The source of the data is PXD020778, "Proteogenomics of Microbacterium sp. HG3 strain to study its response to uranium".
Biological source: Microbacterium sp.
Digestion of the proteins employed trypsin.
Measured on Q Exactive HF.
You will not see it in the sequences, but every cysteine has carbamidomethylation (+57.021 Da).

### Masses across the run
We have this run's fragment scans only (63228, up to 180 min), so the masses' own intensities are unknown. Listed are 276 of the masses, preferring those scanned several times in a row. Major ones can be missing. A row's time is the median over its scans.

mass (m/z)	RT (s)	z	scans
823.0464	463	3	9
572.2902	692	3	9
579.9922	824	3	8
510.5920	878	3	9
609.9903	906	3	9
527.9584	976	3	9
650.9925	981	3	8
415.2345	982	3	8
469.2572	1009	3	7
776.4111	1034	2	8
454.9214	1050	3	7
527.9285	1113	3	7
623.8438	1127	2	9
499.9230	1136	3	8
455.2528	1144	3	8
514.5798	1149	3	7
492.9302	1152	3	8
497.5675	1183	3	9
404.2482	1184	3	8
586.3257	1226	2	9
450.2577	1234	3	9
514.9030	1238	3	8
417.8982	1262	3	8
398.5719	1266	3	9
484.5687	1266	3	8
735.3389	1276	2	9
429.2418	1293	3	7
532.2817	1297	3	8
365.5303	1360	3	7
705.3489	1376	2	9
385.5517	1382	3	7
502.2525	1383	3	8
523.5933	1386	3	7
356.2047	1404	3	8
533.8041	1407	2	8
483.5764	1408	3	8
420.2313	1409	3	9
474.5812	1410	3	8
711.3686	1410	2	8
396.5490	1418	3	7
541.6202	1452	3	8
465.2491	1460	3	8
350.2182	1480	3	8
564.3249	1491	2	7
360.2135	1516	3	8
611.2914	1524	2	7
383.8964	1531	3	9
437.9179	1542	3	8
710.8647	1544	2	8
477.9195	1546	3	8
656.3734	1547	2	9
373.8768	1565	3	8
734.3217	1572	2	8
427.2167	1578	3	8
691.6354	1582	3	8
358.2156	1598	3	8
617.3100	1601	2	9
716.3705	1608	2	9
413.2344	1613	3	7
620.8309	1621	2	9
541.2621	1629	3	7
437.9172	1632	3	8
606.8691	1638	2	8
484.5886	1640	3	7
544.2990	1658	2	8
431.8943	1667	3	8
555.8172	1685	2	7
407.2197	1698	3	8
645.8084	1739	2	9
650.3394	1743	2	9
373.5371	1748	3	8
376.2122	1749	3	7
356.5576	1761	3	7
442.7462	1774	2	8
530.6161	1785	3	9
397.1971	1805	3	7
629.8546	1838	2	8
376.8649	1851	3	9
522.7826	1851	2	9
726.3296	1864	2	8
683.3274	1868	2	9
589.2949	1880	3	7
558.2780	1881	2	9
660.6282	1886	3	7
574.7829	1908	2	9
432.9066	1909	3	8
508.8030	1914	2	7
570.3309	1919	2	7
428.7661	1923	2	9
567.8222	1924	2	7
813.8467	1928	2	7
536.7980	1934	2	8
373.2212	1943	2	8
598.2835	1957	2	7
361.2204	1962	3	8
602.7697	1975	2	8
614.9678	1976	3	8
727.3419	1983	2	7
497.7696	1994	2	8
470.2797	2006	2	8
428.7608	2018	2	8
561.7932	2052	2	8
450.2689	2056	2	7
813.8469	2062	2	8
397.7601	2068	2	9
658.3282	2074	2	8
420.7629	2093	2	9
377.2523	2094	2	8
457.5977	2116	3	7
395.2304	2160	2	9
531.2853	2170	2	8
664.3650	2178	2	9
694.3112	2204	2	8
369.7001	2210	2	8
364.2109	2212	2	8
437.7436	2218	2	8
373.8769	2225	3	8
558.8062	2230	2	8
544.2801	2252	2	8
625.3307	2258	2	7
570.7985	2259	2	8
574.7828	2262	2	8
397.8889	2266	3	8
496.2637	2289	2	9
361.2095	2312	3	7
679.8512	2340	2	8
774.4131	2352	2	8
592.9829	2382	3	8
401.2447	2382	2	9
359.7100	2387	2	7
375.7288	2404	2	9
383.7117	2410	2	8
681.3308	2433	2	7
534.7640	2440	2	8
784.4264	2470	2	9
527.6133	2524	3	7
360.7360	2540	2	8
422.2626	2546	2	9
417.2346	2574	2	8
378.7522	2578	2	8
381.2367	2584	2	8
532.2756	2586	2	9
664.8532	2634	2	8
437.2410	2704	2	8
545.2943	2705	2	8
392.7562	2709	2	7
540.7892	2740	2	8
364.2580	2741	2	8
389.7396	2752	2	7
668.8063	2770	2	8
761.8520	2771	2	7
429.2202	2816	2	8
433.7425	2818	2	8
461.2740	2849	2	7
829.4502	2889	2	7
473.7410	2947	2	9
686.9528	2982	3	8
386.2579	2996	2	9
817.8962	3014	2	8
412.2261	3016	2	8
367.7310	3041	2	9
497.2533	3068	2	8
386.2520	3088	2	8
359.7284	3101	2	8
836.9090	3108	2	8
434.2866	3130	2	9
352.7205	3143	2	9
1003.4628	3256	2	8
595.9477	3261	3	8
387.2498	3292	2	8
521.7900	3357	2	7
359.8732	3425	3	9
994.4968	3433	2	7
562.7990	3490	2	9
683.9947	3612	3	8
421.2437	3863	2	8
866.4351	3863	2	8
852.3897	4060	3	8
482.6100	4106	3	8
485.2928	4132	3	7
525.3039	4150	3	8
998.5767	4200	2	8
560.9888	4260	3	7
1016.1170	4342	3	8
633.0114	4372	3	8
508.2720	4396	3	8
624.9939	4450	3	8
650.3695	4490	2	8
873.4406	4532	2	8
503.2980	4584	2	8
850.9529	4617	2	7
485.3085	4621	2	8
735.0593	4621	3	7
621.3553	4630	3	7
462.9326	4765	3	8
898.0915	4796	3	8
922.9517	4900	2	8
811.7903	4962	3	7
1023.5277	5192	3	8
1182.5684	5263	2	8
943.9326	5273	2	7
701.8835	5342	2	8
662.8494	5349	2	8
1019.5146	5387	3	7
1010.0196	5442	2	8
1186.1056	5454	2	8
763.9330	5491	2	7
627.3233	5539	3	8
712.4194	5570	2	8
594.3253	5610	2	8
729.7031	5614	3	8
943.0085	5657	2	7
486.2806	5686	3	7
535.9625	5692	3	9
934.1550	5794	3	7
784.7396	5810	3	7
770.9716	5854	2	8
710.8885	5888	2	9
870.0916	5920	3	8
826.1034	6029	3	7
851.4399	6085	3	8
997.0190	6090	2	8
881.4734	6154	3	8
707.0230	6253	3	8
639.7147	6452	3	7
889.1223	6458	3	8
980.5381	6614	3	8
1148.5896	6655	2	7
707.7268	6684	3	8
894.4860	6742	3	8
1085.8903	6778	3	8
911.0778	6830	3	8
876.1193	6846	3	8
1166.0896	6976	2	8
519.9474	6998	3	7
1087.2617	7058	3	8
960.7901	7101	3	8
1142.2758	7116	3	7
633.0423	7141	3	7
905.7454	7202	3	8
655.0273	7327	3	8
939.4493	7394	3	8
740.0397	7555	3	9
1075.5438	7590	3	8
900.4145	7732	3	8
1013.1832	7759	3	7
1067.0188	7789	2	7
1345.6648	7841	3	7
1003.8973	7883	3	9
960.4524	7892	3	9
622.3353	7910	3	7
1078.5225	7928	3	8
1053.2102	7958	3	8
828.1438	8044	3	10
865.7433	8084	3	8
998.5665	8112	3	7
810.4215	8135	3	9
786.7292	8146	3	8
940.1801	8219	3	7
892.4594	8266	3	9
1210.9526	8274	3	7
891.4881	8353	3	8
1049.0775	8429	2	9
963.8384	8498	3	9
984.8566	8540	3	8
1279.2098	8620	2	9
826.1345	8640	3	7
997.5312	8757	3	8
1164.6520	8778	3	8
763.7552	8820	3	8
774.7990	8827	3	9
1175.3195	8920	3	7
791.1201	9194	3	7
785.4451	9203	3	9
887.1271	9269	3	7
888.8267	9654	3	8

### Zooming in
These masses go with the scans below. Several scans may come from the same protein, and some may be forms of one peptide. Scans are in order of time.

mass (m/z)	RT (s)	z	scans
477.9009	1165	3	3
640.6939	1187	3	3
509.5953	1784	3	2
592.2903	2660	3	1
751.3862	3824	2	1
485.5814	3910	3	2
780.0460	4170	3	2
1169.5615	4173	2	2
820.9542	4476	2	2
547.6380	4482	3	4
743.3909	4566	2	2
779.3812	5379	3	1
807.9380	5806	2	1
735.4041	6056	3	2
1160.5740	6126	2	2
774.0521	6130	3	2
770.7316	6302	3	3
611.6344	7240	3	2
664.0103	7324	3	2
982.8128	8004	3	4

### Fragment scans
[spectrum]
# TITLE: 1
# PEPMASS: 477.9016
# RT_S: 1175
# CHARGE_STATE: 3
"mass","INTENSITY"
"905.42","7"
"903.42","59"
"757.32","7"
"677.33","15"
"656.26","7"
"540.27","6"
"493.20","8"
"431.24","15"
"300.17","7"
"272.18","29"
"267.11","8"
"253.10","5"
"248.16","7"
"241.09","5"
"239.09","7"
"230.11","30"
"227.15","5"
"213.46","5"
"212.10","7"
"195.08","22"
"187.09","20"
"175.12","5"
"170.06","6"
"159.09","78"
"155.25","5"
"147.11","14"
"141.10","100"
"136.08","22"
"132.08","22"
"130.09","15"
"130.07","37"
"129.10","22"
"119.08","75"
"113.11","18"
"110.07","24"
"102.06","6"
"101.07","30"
Putative IDs:
- IWTQPEHEYTK 98%
Annotated peaks:
- 159.09: immonium W
- 903.42: y7
- 101.07: immonium Q
- 272.18: a2
- 110.07: immonium H
- 129.10: y1-H2O
- 136.08: immonium Y
- 677.33: y5
- 130.09: y1-NH3
- 147.11: y1
- 493.20: internal PEHE
- 656.26: internal PEHEY
- 300.17: b2
- 248.16: y2
- 757.32: internal PEHEYT
- 102.06: immonium E

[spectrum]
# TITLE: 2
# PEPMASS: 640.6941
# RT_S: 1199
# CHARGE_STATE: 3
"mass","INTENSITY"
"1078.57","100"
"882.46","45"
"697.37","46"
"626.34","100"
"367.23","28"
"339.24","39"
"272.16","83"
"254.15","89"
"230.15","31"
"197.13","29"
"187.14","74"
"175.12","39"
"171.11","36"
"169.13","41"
Putative IDs:
- LGTIVTKEPVGQAGTGVHR 90%
Source protein: Flagellar biosynthesis protein (NMQ05_08390, A0ACD4BAH4, Microbacterium maritypicum)
Annotated peaks:
- 1078.57: y11
- 626.34: y6
- 254.15: b3-H2O
- 272.16: b3
- 697.37: y7
- 882.46: y9
- 169.13: internal PV-CO
- 175.12: y1
- 171.11: b2
- 230.15: internal TK
- 197.13: internal PV
- 367.23: b4-H2O

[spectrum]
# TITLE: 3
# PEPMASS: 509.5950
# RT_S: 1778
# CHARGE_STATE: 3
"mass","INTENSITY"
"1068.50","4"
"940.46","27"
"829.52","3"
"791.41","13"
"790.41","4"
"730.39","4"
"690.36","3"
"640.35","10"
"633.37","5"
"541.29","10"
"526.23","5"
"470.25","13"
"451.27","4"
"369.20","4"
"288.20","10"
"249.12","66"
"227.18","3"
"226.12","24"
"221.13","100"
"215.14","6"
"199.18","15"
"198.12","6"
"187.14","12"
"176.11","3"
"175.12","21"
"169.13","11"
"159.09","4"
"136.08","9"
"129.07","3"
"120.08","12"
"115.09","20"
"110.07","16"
Putative IDs:
- TFIPQGGADVATGHR 99%
Annotated peaks:
- 221.13: a2
- 249.12: b2
- 940.46: y10
- 226.12: internal PQ
- 175.12: y1
- 110.07: immonium H
- 470.25: y4
- 120.08: immonium F
- 541.29: y5
- 640.35: y6
- 198.12: internal PQ-CO
- 526.23: internal PQGGAD
- 1068.50: y11
- 369.20: y3
- 129.07: internal GA

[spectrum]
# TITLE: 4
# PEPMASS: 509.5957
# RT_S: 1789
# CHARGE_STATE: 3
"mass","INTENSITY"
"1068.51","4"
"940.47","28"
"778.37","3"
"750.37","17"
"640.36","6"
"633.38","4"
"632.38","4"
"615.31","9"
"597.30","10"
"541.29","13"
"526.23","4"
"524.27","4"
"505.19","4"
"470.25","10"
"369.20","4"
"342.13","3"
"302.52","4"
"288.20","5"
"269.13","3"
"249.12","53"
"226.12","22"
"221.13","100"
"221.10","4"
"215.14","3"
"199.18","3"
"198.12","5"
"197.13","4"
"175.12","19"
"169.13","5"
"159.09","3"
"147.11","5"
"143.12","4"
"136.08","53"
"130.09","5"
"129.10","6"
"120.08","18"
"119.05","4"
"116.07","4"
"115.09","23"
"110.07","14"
Same precursor as scan 3 and at about the same time. The peaks in common include scan 3's b2, y1, y3, y4, y5, y6, y10 and y11.
Putative IDs:
- TFIPQGGADVATGHR 99%
Annotated peaks:
- 221.13: a2
- 249.12: b2
- 940.47: y10
- 226.12: internal PQ
- 175.12: y1
- 120.08: immonium F
- 110.07: immonium H
- 541.29: y5
- 470.25: y4
- 640.36: y6
- 198.12: internal PQ-CO
- 524.27: y5-NH3
- 526.23: internal PQGGAD
- 1068.51: y11
- 369.20: y3

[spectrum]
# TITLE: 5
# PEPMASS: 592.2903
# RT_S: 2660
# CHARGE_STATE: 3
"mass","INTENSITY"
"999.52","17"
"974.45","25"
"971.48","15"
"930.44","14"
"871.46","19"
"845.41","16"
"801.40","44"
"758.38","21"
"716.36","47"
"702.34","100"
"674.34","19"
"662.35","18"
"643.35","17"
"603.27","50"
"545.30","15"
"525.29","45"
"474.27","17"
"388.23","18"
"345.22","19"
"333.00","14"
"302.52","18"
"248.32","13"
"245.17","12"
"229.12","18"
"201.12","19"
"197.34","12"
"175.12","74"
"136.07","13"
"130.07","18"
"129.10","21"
Putative IDs:
- REWMVVEEGNAEAVR 99%
Source protein: Flagellar biosynthesis protein (NMQ05_08390, A0ACD4BAH4, Microbacterium maritypicum)
Annotated peaks:
- 702.34: b5
- 175.12: y1
- 603.27: b4
- 716.36: y7
- 801.40: b6
- 974.45: y9
- 345.22: y3
- 201.12: internal VE-CO
- 674.34: a5
- 229.12: internal VE
- 474.27: y4
- 845.41: y8
- 545.30: y5
- 930.44: b7
Likely also present: TLLVRDDWLHHGVGR/3 at m/z 591.99, with y4 388.23, y5 525.29, y6 662.35, b8 999.52

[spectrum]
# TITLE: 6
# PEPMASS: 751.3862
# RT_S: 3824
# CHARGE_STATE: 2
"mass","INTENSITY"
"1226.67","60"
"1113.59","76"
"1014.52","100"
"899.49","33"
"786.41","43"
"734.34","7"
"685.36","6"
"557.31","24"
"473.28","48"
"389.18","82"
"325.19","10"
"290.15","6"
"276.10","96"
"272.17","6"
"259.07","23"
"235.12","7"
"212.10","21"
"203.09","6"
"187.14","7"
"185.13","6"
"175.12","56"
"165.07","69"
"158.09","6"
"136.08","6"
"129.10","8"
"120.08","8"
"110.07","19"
Putative IDs:
- M(ox)QLVDITQGPLDR 99%
Source protein: PH domain-containing protein (PWF71_03185, A0AAJ5VCF8, Microbacterium maritypicum)
Annotated peaks:
- 1014.52: y9
- 276.10: b2
- 389.18: b3
- 1113.59: y10
- 1226.67: y11
- 175.12: y1
- 786.41: y7
- 899.49: y8
- 557.31: y5
- 259.07: b2-NH3
- 212.10: b2-CH4SO
- 325.19: b3-CH4SO
- 685.36: y6
- 158.09: y1-NH3
- 290.15: y2

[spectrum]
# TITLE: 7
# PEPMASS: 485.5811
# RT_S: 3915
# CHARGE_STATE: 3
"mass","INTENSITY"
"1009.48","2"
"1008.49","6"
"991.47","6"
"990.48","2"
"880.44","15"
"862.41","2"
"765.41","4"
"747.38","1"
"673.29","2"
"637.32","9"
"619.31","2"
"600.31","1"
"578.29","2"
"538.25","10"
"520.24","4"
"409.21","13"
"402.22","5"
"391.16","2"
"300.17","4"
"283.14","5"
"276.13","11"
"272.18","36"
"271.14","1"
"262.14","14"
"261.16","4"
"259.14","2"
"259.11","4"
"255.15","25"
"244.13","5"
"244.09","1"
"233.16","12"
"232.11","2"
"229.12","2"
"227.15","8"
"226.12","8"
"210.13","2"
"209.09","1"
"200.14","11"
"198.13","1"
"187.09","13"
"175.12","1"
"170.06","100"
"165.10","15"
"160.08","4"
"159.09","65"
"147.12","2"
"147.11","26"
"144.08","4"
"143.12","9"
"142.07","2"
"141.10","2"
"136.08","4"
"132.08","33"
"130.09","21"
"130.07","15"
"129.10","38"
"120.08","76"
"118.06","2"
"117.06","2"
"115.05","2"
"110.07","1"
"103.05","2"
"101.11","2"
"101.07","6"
Putative IDs:
- WIFQDKVEFDK 99%
Source protein: Flagellar biosynthesis protein (NMQ05_08390, A0ACD4BAH4, Microbacterium maritypicum)
Annotated peaks:
- 120.08: immonium F
- 159.09: immonium W
- 129.10: y1-H2O
- 272.18: a2
- 147.11: y1
- 130.09: y1-NH3
- 880.44: y7
- 262.14: y2
- 409.21: y3
- 233.16: internal IF-CO
- 276.13: internal FQ
- 538.25: y4
- 637.32: y5
- 1008.49: y8
- 101.07: immonium Q
- 991.47: y8-NH3
- 244.13: y2-H2O
- 765.41: y6
- 520.24: y4-H2O
- 261.16: internal IF
- 300.17: b2
- 229.12: internal VE
- 391.16: internal FQD
- 673.29: b5-NH3
- 578.29: y9++
- 101.11: immonium K
- 990.48: y8-H2O
- 619.31: y5-H2O
- 244.09: internal QD

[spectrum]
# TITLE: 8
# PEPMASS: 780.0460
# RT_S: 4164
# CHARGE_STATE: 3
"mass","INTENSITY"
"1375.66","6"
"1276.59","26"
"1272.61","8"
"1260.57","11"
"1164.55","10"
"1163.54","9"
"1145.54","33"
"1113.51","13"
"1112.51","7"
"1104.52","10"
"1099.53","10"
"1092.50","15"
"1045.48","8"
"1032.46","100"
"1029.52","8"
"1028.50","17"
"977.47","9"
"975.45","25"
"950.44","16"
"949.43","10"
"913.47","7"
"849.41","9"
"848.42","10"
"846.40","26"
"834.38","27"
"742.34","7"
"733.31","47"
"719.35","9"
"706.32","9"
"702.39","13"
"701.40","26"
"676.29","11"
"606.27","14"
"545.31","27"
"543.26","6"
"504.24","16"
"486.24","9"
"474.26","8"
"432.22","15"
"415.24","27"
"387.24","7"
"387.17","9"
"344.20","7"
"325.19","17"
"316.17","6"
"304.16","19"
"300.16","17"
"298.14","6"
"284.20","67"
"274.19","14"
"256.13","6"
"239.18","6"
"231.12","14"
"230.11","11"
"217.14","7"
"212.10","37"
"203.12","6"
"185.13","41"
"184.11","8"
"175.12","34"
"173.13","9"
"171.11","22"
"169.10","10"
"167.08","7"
Putative IDs:
- TQNPETAPLNPAEGTDLDALDR 90%
Source protein: PH domain-containing protein (PWF71_03185, A0AAJ5VCF8, Microbacterium maritypicum)
Annotated peaks:
- 212.10: b2-H2O
- 175.12: y1
- 1145.54: b11-H2O
- 702.39: y6
- 230.11: b2
- 1104.52: y10
- 474.26: y4
- 1272.61: y12
- 742.34: b7
Likely also present: AIVMIGEIGGDAEER/2 at m/z 780.39, with b2 185.13, b3 284.20, y2 304.16, b4 415.24, y4 504.24, y6 676.29, y7 733.31, y8 846.40, y10 1032.46, y12 1276.59, y13 1375.66

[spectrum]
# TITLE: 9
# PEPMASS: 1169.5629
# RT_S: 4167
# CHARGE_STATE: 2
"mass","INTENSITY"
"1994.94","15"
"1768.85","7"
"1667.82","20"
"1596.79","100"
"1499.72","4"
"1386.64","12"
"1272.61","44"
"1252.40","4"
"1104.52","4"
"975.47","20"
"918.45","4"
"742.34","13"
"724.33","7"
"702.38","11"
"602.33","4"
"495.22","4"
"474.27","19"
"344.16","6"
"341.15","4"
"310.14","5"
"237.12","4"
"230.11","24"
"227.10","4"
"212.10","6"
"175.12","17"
Same neutral mass as scan 8, in a different charge state and at about the same time. Shared peaks include that scan's b2, b7, y1, y4, y6, y10 and y12.
Putative IDs:
- TQNPETAPLNPAEGTDLDALDR 99%
Source protein: PH domain-containing protein (PWF71_03185, A0AAJ5VCF8, Microbacterium maritypicum)
Annotated peaks:
- 1596.79: y15
- 1272.61: y12
- 230.11: b2
- 1667.82: y16
- 975.47: y9
- 474.27: y4
- 175.12: y1
- 1994.94: y19
- 742.34: b7
- 1386.64: y13
- 702.38: y6
- 724.33: b7-H2O
- 1768.85: y17
- 212.10: b2-H2O
- 344.16: b3
- 341.15: internal NPE
- 1499.72: y14
- 918.45: y8
- 227.10: internal PE
- 1104.52: y10

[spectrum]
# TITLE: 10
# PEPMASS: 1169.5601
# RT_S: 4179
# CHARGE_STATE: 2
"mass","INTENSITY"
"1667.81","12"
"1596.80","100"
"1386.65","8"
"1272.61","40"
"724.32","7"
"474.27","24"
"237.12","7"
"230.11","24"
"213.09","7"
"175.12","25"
Same precursor as scan 9 and at about the same time. Shared peaks include that scan's b2, y1, y4, y12, y13, y15 and y16.
Putative IDs:
- TQNPETAPLNPAEGTDLDALDR 90%
Source protein: PH domain-containing protein (PWF71_03185, A0AAJ5VCF8, Microbacterium maritypicum)
Annotated peaks:
- 1596.80: y15
- 1272.61: y12
- 175.12: y1
- 474.27: y4
- 230.11: b2
- 1667.81: y16
- 1386.65: y13
- 724.32: b7-H2O
- 213.09: b2-NH3

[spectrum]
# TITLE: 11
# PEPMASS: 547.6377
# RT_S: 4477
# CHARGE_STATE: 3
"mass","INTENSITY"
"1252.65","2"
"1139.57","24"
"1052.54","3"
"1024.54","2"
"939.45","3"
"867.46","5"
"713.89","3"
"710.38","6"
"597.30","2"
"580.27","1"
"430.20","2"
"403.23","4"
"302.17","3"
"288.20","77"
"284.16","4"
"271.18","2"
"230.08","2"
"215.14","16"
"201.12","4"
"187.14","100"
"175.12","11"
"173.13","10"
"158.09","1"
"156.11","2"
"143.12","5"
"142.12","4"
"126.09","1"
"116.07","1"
Putative IDs:
- TLSLNDLPLRDDLR 90%
Source protein: Histidinol-phosphate transaminase (NMQ05_06555, A0ACD4B9I5, Microbacterium maritypicum)
Annotated peaks:
- 187.14: a2
- 288.20: y2
- 215.14: b2
- 175.12: y1
- 173.13: internal LS-CO
- 710.38: internal PLRDDL
- 867.46: y7-NH3
- 403.23: y3
- 201.12: internal LS
- 284.16: b3-H2O
- 713.89: y12++
- 302.17: b3
- 271.18: y2-NH3
- 230.08: internal ND
- 597.30: internal PLRDD
- 430.20: internal SLND
- 158.09: y1-NH3

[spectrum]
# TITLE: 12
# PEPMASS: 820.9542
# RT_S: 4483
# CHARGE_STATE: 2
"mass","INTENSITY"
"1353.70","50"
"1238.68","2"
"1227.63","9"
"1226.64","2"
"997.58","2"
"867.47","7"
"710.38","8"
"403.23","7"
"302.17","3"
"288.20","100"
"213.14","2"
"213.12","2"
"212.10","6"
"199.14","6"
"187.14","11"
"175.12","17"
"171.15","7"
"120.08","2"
The same neutral mass as scan 11, at another charge and at about the same time. Recurring here: that scan's b3, y1, y2 and y3.
Putative IDs:
- TLSLNDLPLRDDLR 90%
Source protein: Histidinol-phosphate transaminase (NMQ05_06555, A0ACD4B9I5, Microbacterium maritypicum)
Annotated peaks:
- 288.20: y2
- 1353.70: b12
- 175.12: y1
- 187.14: a2
- 710.38: internal PLRDDL
- 403.23: y3
- 867.47: y7-NH3
- 302.17: b3
- 1238.68: b11
- 1226.64: y10
- 997.58: y8

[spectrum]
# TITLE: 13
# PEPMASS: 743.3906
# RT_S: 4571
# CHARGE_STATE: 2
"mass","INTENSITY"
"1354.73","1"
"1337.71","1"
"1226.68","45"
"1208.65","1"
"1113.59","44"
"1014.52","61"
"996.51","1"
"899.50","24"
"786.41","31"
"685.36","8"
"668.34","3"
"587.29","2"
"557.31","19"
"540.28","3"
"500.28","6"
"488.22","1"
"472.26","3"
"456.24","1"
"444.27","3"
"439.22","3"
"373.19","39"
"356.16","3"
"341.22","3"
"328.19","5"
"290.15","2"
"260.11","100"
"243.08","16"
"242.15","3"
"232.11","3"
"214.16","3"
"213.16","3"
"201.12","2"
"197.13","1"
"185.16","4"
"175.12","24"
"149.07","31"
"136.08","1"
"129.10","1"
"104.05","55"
Relative to scan 6, the neutral mass is about 15.99 Da lighter. Recurring here: that scan's y2, y5, y6, y7, y8, y9, y10 and y11. Moved by the same mass: that scan's b2 to 260.11, b3 to 373.19.
Putative IDs:
- MQLVDITQGPLDR 99%
Source protein: PH domain-containing protein (PWF71_03185, A0AAJ5VCF8, Microbacterium maritypicum)
Annotated peaks:
- 260.11: b2
- 1014.52: y9
- 104.05: immonium M
- 1226.68: y11
- 1113.59: y10
- 373.19: b3
- 786.41: y7
- 175.12: y1
- 899.50: y8
- 557.31: y5
- 243.08: b2-NH3
- 685.36: y6
- 500.28: y4
- 328.19: internal LVD
- 185.16: internal LV-CO
- 242.15: internal QL
- 668.34: y6-NH3
- 356.16: b3-NH3
- 232.11: a2
- 341.22: internal QLV
- 444.27: a4
- 540.28: y5-NH3
- 472.26: b4
- 213.16: internal LV
- 214.16: internal QL-CO
- 587.29: b5
- 290.15: y2
- 1337.71: y12-NH3
- 1354.73: y12
- 1208.65: y11-H2O
- 996.51: y9-H2O

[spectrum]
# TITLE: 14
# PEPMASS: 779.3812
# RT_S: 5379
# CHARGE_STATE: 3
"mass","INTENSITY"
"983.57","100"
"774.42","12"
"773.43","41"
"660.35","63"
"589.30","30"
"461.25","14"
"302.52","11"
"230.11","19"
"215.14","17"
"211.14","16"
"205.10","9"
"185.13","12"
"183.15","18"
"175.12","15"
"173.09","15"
Putative IDs:
- TAFGFAPTYSM(ox)YPLIAQGTGAR 90%
Source protein: Histidinol-phosphate transaminase (NMQ05_06555, A0ACD4B9I5, Microbacterium maritypicum)
Annotated peaks:
- 983.57: y10
- 660.35: y7
- 773.43: y8
- 589.30: y6
- 230.11: internal TGA
- 183.15: internal PL-CO
- 211.14: internal PL
- 175.12: y1
- 173.09: b2
- 461.25: y5
- 185.13: internal IA
- 205.10: internal FG

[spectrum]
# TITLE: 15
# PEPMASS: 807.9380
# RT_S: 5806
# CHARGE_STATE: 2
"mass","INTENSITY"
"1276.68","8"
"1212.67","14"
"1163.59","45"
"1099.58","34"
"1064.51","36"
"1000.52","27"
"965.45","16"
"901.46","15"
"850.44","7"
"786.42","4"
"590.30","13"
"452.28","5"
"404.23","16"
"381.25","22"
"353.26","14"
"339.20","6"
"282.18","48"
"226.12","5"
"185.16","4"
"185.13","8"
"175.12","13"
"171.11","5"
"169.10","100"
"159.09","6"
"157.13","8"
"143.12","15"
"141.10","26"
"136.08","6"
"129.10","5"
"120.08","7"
Putative IDs:
- AVPAIVVDM(ox)LWSAAR 99%
Source protein: Flagellar biosynthesis protein (NMQ05_08390, A0ACD4BAH4, Microbacterium maritypicum)
Annotated peaks:
- 282.18: internal PAI
- 1163.59: y10
- 1064.51: y9
- 1099.58: y10-CH4SO
- 1000.52: y9-CH4SO
- 381.25: internal VPAI
- 965.45: y8
- 404.23: y4
- 901.46: y8-CH4SO
- 143.12: a2
- 1212.67: y11-CH4SO
- 590.30: y5
- 175.12: y1
- 1276.68: y11
- 850.44: y7
- 339.20: b4
- 159.09: immonium W
- 452.28: b5
- 171.11: b2
- 786.42: y7-CH4SO

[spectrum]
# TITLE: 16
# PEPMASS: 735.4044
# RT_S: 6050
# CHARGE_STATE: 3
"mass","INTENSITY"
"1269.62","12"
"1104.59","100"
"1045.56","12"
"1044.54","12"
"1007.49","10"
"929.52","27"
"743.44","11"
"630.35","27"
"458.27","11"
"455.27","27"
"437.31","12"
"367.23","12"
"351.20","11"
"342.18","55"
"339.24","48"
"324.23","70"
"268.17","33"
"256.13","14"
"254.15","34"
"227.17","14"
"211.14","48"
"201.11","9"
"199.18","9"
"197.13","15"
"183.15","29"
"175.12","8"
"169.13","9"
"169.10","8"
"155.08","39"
Putative IDs:
- MPLLIPASLSHDWLTAPVSR 60%
- MPLLLPASLSHDWLTAPVSR 30%
Source protein: Abasic site processing protein (PWF71_12725, A0AAJ5V9X2, Microbacterium maritypicum)
Annotated peaks (first sequence):
- 324.23: internal PLL
- 342.18: b3
- 268.17: internal APV
- 455.27: b4
- 630.35: y6
- 929.52: y8
- 256.13: internal PAS
- 437.31: internal PLLI
- 1044.54: y9
- 743.44: y7
- 458.27: y4
- 201.11: a2
- 175.12: y1

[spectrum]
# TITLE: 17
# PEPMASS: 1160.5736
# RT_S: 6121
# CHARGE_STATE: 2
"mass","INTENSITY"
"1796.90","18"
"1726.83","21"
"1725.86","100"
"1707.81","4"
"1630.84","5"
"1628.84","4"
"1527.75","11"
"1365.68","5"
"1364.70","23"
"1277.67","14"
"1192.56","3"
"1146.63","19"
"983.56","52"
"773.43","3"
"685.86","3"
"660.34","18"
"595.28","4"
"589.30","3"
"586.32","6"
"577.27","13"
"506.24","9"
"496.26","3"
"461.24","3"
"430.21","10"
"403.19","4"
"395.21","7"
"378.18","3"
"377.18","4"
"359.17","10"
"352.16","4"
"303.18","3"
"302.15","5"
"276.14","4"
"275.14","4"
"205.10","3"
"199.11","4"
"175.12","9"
Against scan 14, the neutral mass is about 15.99 Da lighter. The peaks in common include scan 14's y1, y5, y6, y7, y8 and y10.
Putative IDs:
- TAFGFAPTYSMYPLIAQGTGAR 99%
Source protein: Histidinol-phosphate transaminase (NMQ05_06555, A0ACD4B9I5, Microbacterium maritypicum)
Annotated peaks:
- 1725.86: y16
- 983.56: y10
- 1364.70: y13
- 1146.63: y11
- 660.34: y7
- 1796.90: y17
- 1277.67: y12
- 577.27: b6-H2O
- 1527.75: y14
- 359.17: b4-H2O
- 506.24: b5-H2O
- 175.12: y1
- 302.15: b3-H2O
- 199.11: internal PT
- 377.18: b4
- 595.28: b6
- 276.14: internal AFG
- 352.16: internal FGF
- 589.30: y6
- 461.24: y5
- 773.43: y8
- 205.10: internal FG
- 303.18: y3

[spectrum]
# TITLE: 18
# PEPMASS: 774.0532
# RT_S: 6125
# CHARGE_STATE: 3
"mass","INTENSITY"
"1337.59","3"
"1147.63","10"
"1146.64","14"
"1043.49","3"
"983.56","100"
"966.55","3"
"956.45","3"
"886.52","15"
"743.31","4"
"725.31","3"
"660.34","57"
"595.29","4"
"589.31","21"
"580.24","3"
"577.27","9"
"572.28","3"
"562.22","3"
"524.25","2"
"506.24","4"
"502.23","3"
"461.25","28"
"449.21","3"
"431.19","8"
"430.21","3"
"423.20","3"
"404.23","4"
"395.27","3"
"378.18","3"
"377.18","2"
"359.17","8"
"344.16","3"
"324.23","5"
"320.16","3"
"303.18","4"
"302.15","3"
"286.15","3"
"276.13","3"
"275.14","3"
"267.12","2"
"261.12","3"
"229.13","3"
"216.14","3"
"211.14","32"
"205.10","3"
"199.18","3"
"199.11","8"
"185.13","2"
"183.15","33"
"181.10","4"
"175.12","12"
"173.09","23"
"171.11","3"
The same neutral mass as scan 17, at another charge and at about the same time. The peaks in common include scan 17's b4, b6, y1, y3, y5, y6, y7 and y10.
Putative IDs:
- TAFGFAPTYSMYPLIAQGTGAR 99%
Source protein: Histidinol-phosphate transaminase (NMQ05_06555, A0ACD4B9I5, Microbacterium maritypicum)
Annotated peaks:
- 983.56: y10
- 660.34: y7
- 183.15: internal PL-CO
- 211.14: internal PL
- 461.25: y5
- 173.09: b2
- 589.31: y6
- 886.52: y9
- 175.12: y1
- 577.27: b6-H2O
- 359.17: b4-H2O
- 199.11: internal PT
- 324.23: internal PLI
- 404.23: y4
- 303.18: y3
- 743.31: internal PTYSMY
- 595.29: b6
- 506.24: b5-H2O
- 181.10: internal PT-H2O
- 449.21: internal PTYS
- 966.55: y10-NH3
- 423.20: internal AFGF
- 205.10: internal FG
- 1337.59: b12
- 320.16: b3
- 276.13: internal AFG
- 580.24: internal PTYSM
- 302.15: b3-H2O
- 286.15: y3-NH3
- 395.27: internal PLIA
- 1043.49: b10
- 572.28: y6-NH3
- 171.11: internal PT-CO
- 956.45: b9
- 229.13: y2-NH3
- 261.12: internal YP
- 185.13: internal IA
- 377.18: b4
- 524.25: b5

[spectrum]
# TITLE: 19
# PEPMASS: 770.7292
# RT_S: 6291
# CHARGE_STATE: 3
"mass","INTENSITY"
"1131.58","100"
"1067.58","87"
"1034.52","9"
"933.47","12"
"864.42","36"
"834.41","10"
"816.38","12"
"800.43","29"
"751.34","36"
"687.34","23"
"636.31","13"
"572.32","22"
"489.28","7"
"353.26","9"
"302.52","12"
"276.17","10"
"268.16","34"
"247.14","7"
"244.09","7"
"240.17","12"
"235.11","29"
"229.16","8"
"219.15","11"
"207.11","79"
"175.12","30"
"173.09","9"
Putative IDs:
- AYLDAGATAVFVPGILDM(ox)NVTR 99%
Annotated peaks:
- 1131.58: y10
- 1067.58: y10-CH4SO
- 207.11: a2
- 751.34: y6
- 864.42: y7
- 268.16: internal PGI
- 175.12: y1
- 235.11: b2
- 800.43: y7-CH4SO
- 687.34: y6-CH4SO
- 572.32: y5-CH4SO
- 636.31: y5
- 933.47: b10
- 816.38: b9-H2O
- 219.15: internal VF-CO
- 834.41: b9
- 276.17: y2
- 1034.52: y9
- 173.09: internal AT
- 489.28: y4
- 247.14: internal VF

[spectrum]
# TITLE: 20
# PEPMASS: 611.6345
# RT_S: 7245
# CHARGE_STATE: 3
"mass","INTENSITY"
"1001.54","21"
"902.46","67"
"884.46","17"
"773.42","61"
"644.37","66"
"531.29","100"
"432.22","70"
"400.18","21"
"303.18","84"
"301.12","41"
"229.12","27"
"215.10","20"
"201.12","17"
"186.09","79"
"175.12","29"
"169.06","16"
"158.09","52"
Putative IDs:
- NADVMLGMVEEIVEQR 99%
Source protein: Histidinol-phosphate transaminase (NMQ05_06555, A0ACD4B9I5, Microbacterium maritypicum)
Annotated peaks:
- 531.29: y4
- 303.18: y2
- 186.09: b2
- 432.22: y3
- 902.46: y7
- 644.37: y5
- 773.42: y6
- 158.09: a2
- 301.12: b3
- 175.12: y1
- 229.12: internal VE
- 1001.54: y8
- 400.18: b4
- 215.10: internal DV
- 201.12: internal VE-CO
- 884.46: y7-H2O
- 169.06: b2-NH3

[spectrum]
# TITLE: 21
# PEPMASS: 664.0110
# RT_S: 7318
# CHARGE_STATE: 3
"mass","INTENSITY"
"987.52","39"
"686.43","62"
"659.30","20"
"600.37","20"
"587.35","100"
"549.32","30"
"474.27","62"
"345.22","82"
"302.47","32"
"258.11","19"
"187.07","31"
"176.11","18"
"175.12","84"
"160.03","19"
Putative IDs:
- FTDAELLAAADDAVLEGLR 90%
Source protein: Abasic site processing protein (PWF71_12725, A0AAJ5V9X2, Microbacterium maritypicum)
Annotated peaks:
- 587.35: y5
- 175.12: y1
- 345.22: y3
- 474.27: y4
- 686.43: y6
- 987.52: y9
- 187.07: internal DA
- 258.11: internal AAD

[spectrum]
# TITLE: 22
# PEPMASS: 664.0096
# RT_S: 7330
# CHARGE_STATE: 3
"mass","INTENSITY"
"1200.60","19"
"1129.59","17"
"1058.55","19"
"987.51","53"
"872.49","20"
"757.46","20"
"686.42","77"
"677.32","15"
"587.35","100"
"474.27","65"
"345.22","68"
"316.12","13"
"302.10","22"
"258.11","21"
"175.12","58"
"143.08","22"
The same precursor as scan 21 and at about the same time. The peaks in common include scan 21's y1, y3, y4, y5, y6 and y9.
Putative IDs:
- FTDAELLAAADDAVLEGLR 99%
Source protein: Abasic site processing protein (PWF71_12725, A0AAJ5V9X2, Microbacterium maritypicum)
Annotated peaks:
- 587.35: y5
- 686.42: y6
- 345.22: y3
- 474.27: y4
- 175.12: y1
- 987.51: y9
- 143.08: internal AA
- 302.10: internal ADD
- 757.46: y7
- 872.49: y8
- 1058.55: y10
- 1129.59: y11
- 677.32: b6
- 316.12: internal DAE

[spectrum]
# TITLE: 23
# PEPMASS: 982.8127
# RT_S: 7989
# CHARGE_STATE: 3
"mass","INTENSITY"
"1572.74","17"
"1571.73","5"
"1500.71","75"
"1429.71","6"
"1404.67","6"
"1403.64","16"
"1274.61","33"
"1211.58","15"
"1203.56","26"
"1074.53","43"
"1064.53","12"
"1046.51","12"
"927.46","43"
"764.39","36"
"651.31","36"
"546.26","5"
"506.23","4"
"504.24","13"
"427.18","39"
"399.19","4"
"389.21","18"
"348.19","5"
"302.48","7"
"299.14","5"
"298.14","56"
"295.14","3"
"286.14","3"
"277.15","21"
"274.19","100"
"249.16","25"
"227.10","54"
Putative IDs: unknown

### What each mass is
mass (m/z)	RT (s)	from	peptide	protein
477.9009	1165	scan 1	IWTQPEHEYTK	-
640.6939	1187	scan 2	LGTIVTKEPVGQAGTGVHR	Flagellar biosynthesis protein (A0ACD4BAH4)
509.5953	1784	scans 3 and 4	TFIPQGGADVATGHR	-
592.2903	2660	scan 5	REWMVVEEGNAEAVR	Flagellar biosynthesis protein (A0ACD4BAH4)
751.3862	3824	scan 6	M(ox)QLVDITQGPLDR	PH domain-containing protein (A0AAJ5VCF8)
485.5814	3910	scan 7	WIFQDKVEFDK	Flagellar biosynthesis protein (A0ACD4BAH4)
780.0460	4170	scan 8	TQNPETAPLNPAEGTDLDALDR	PH domain-containing protein (A0AAJ5VCF8)
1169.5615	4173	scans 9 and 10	TQNPETAPLNPAEGTDLDALDR	PH domain-containing protein (A0AAJ5VCF8)
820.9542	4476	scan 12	TLSLNDLPLRDDLR	Histidinol-phosphate transaminase (A0ACD4B9I5)
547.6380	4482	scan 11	TLSLNDLPLRDDLR	Histidinol-phosphate transaminase (A0ACD4B9I5)
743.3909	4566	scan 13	MQLVDITQGPLDR	PH domain-containing protein (A0AAJ5VCF8)
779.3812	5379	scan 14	TAFGFAPTYSM(ox)YPLIAQGTGAR	Histidinol-phosphate transaminase (A0ACD4B9I5)
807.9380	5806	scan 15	AVPAIVVDM(ox)LWSAAR	Flagellar biosynthesis protein (A0ACD4BAH4)
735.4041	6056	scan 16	MPLLIPASLSHDWLTAPVSR (I or L uncertain)	Abasic site processing protein (A0AAJ5V9X2)
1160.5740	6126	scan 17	TAFGFAPTYSMYPLIAQGTGAR	Histidinol-phosphate transaminase (A0ACD4B9I5)
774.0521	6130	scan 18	TAFGFAPTYSMYPLIAQGTGAR	Histidinol-phosphate transaminase (A0ACD4B9I5)
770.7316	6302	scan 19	AYLDAGATAVFVPGILDM(ox)NVTR	-
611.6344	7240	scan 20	NADVMLGMVEEIVEQR	Histidinol-phosphate transaminase (A0ACD4B9I5)
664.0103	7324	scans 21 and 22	FTDAELLAAADDAVLEGLR	Abasic site processing protein (A0AAJ5V9X2)
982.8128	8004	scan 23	unknown	-

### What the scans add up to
- Scans 2, 5, 7 and 15: 4 peptides of Flagellar biosynthesis protein (NMQ05_08390, A0ACD4BAH4, Microbacterium maritypicum). These scans cover residues 39-53, 97-107, 115-129 and 135-153 of its 338 residues.
- Scans 6, 8, 9, 10 and 13: 2 peptides of PH domain-containing protein (PWF71_03185, A0AAJ5VCF8, Microbacterium maritypicum). These scans cover residues 2-23 and 135-147 of its 193 residues.
- Scans 11, 12, 14, 17, 18 and 20: 3 peptides of Histidinol-phosphate transaminase (NMQ05_06555, A0ACD4B9I5, Microbacterium maritypicum). These scans cover residues 2-15, 110-131 and 269-284 of its 361 residues.
- Scans 16, 21 and 22: 2 peptides of Abasic site processing protein (PWF71_12725, A0AAJ5V9X2, Microbacterium maritypicum). These scans cover residues 11-29 and 166-185 of its 208 residues.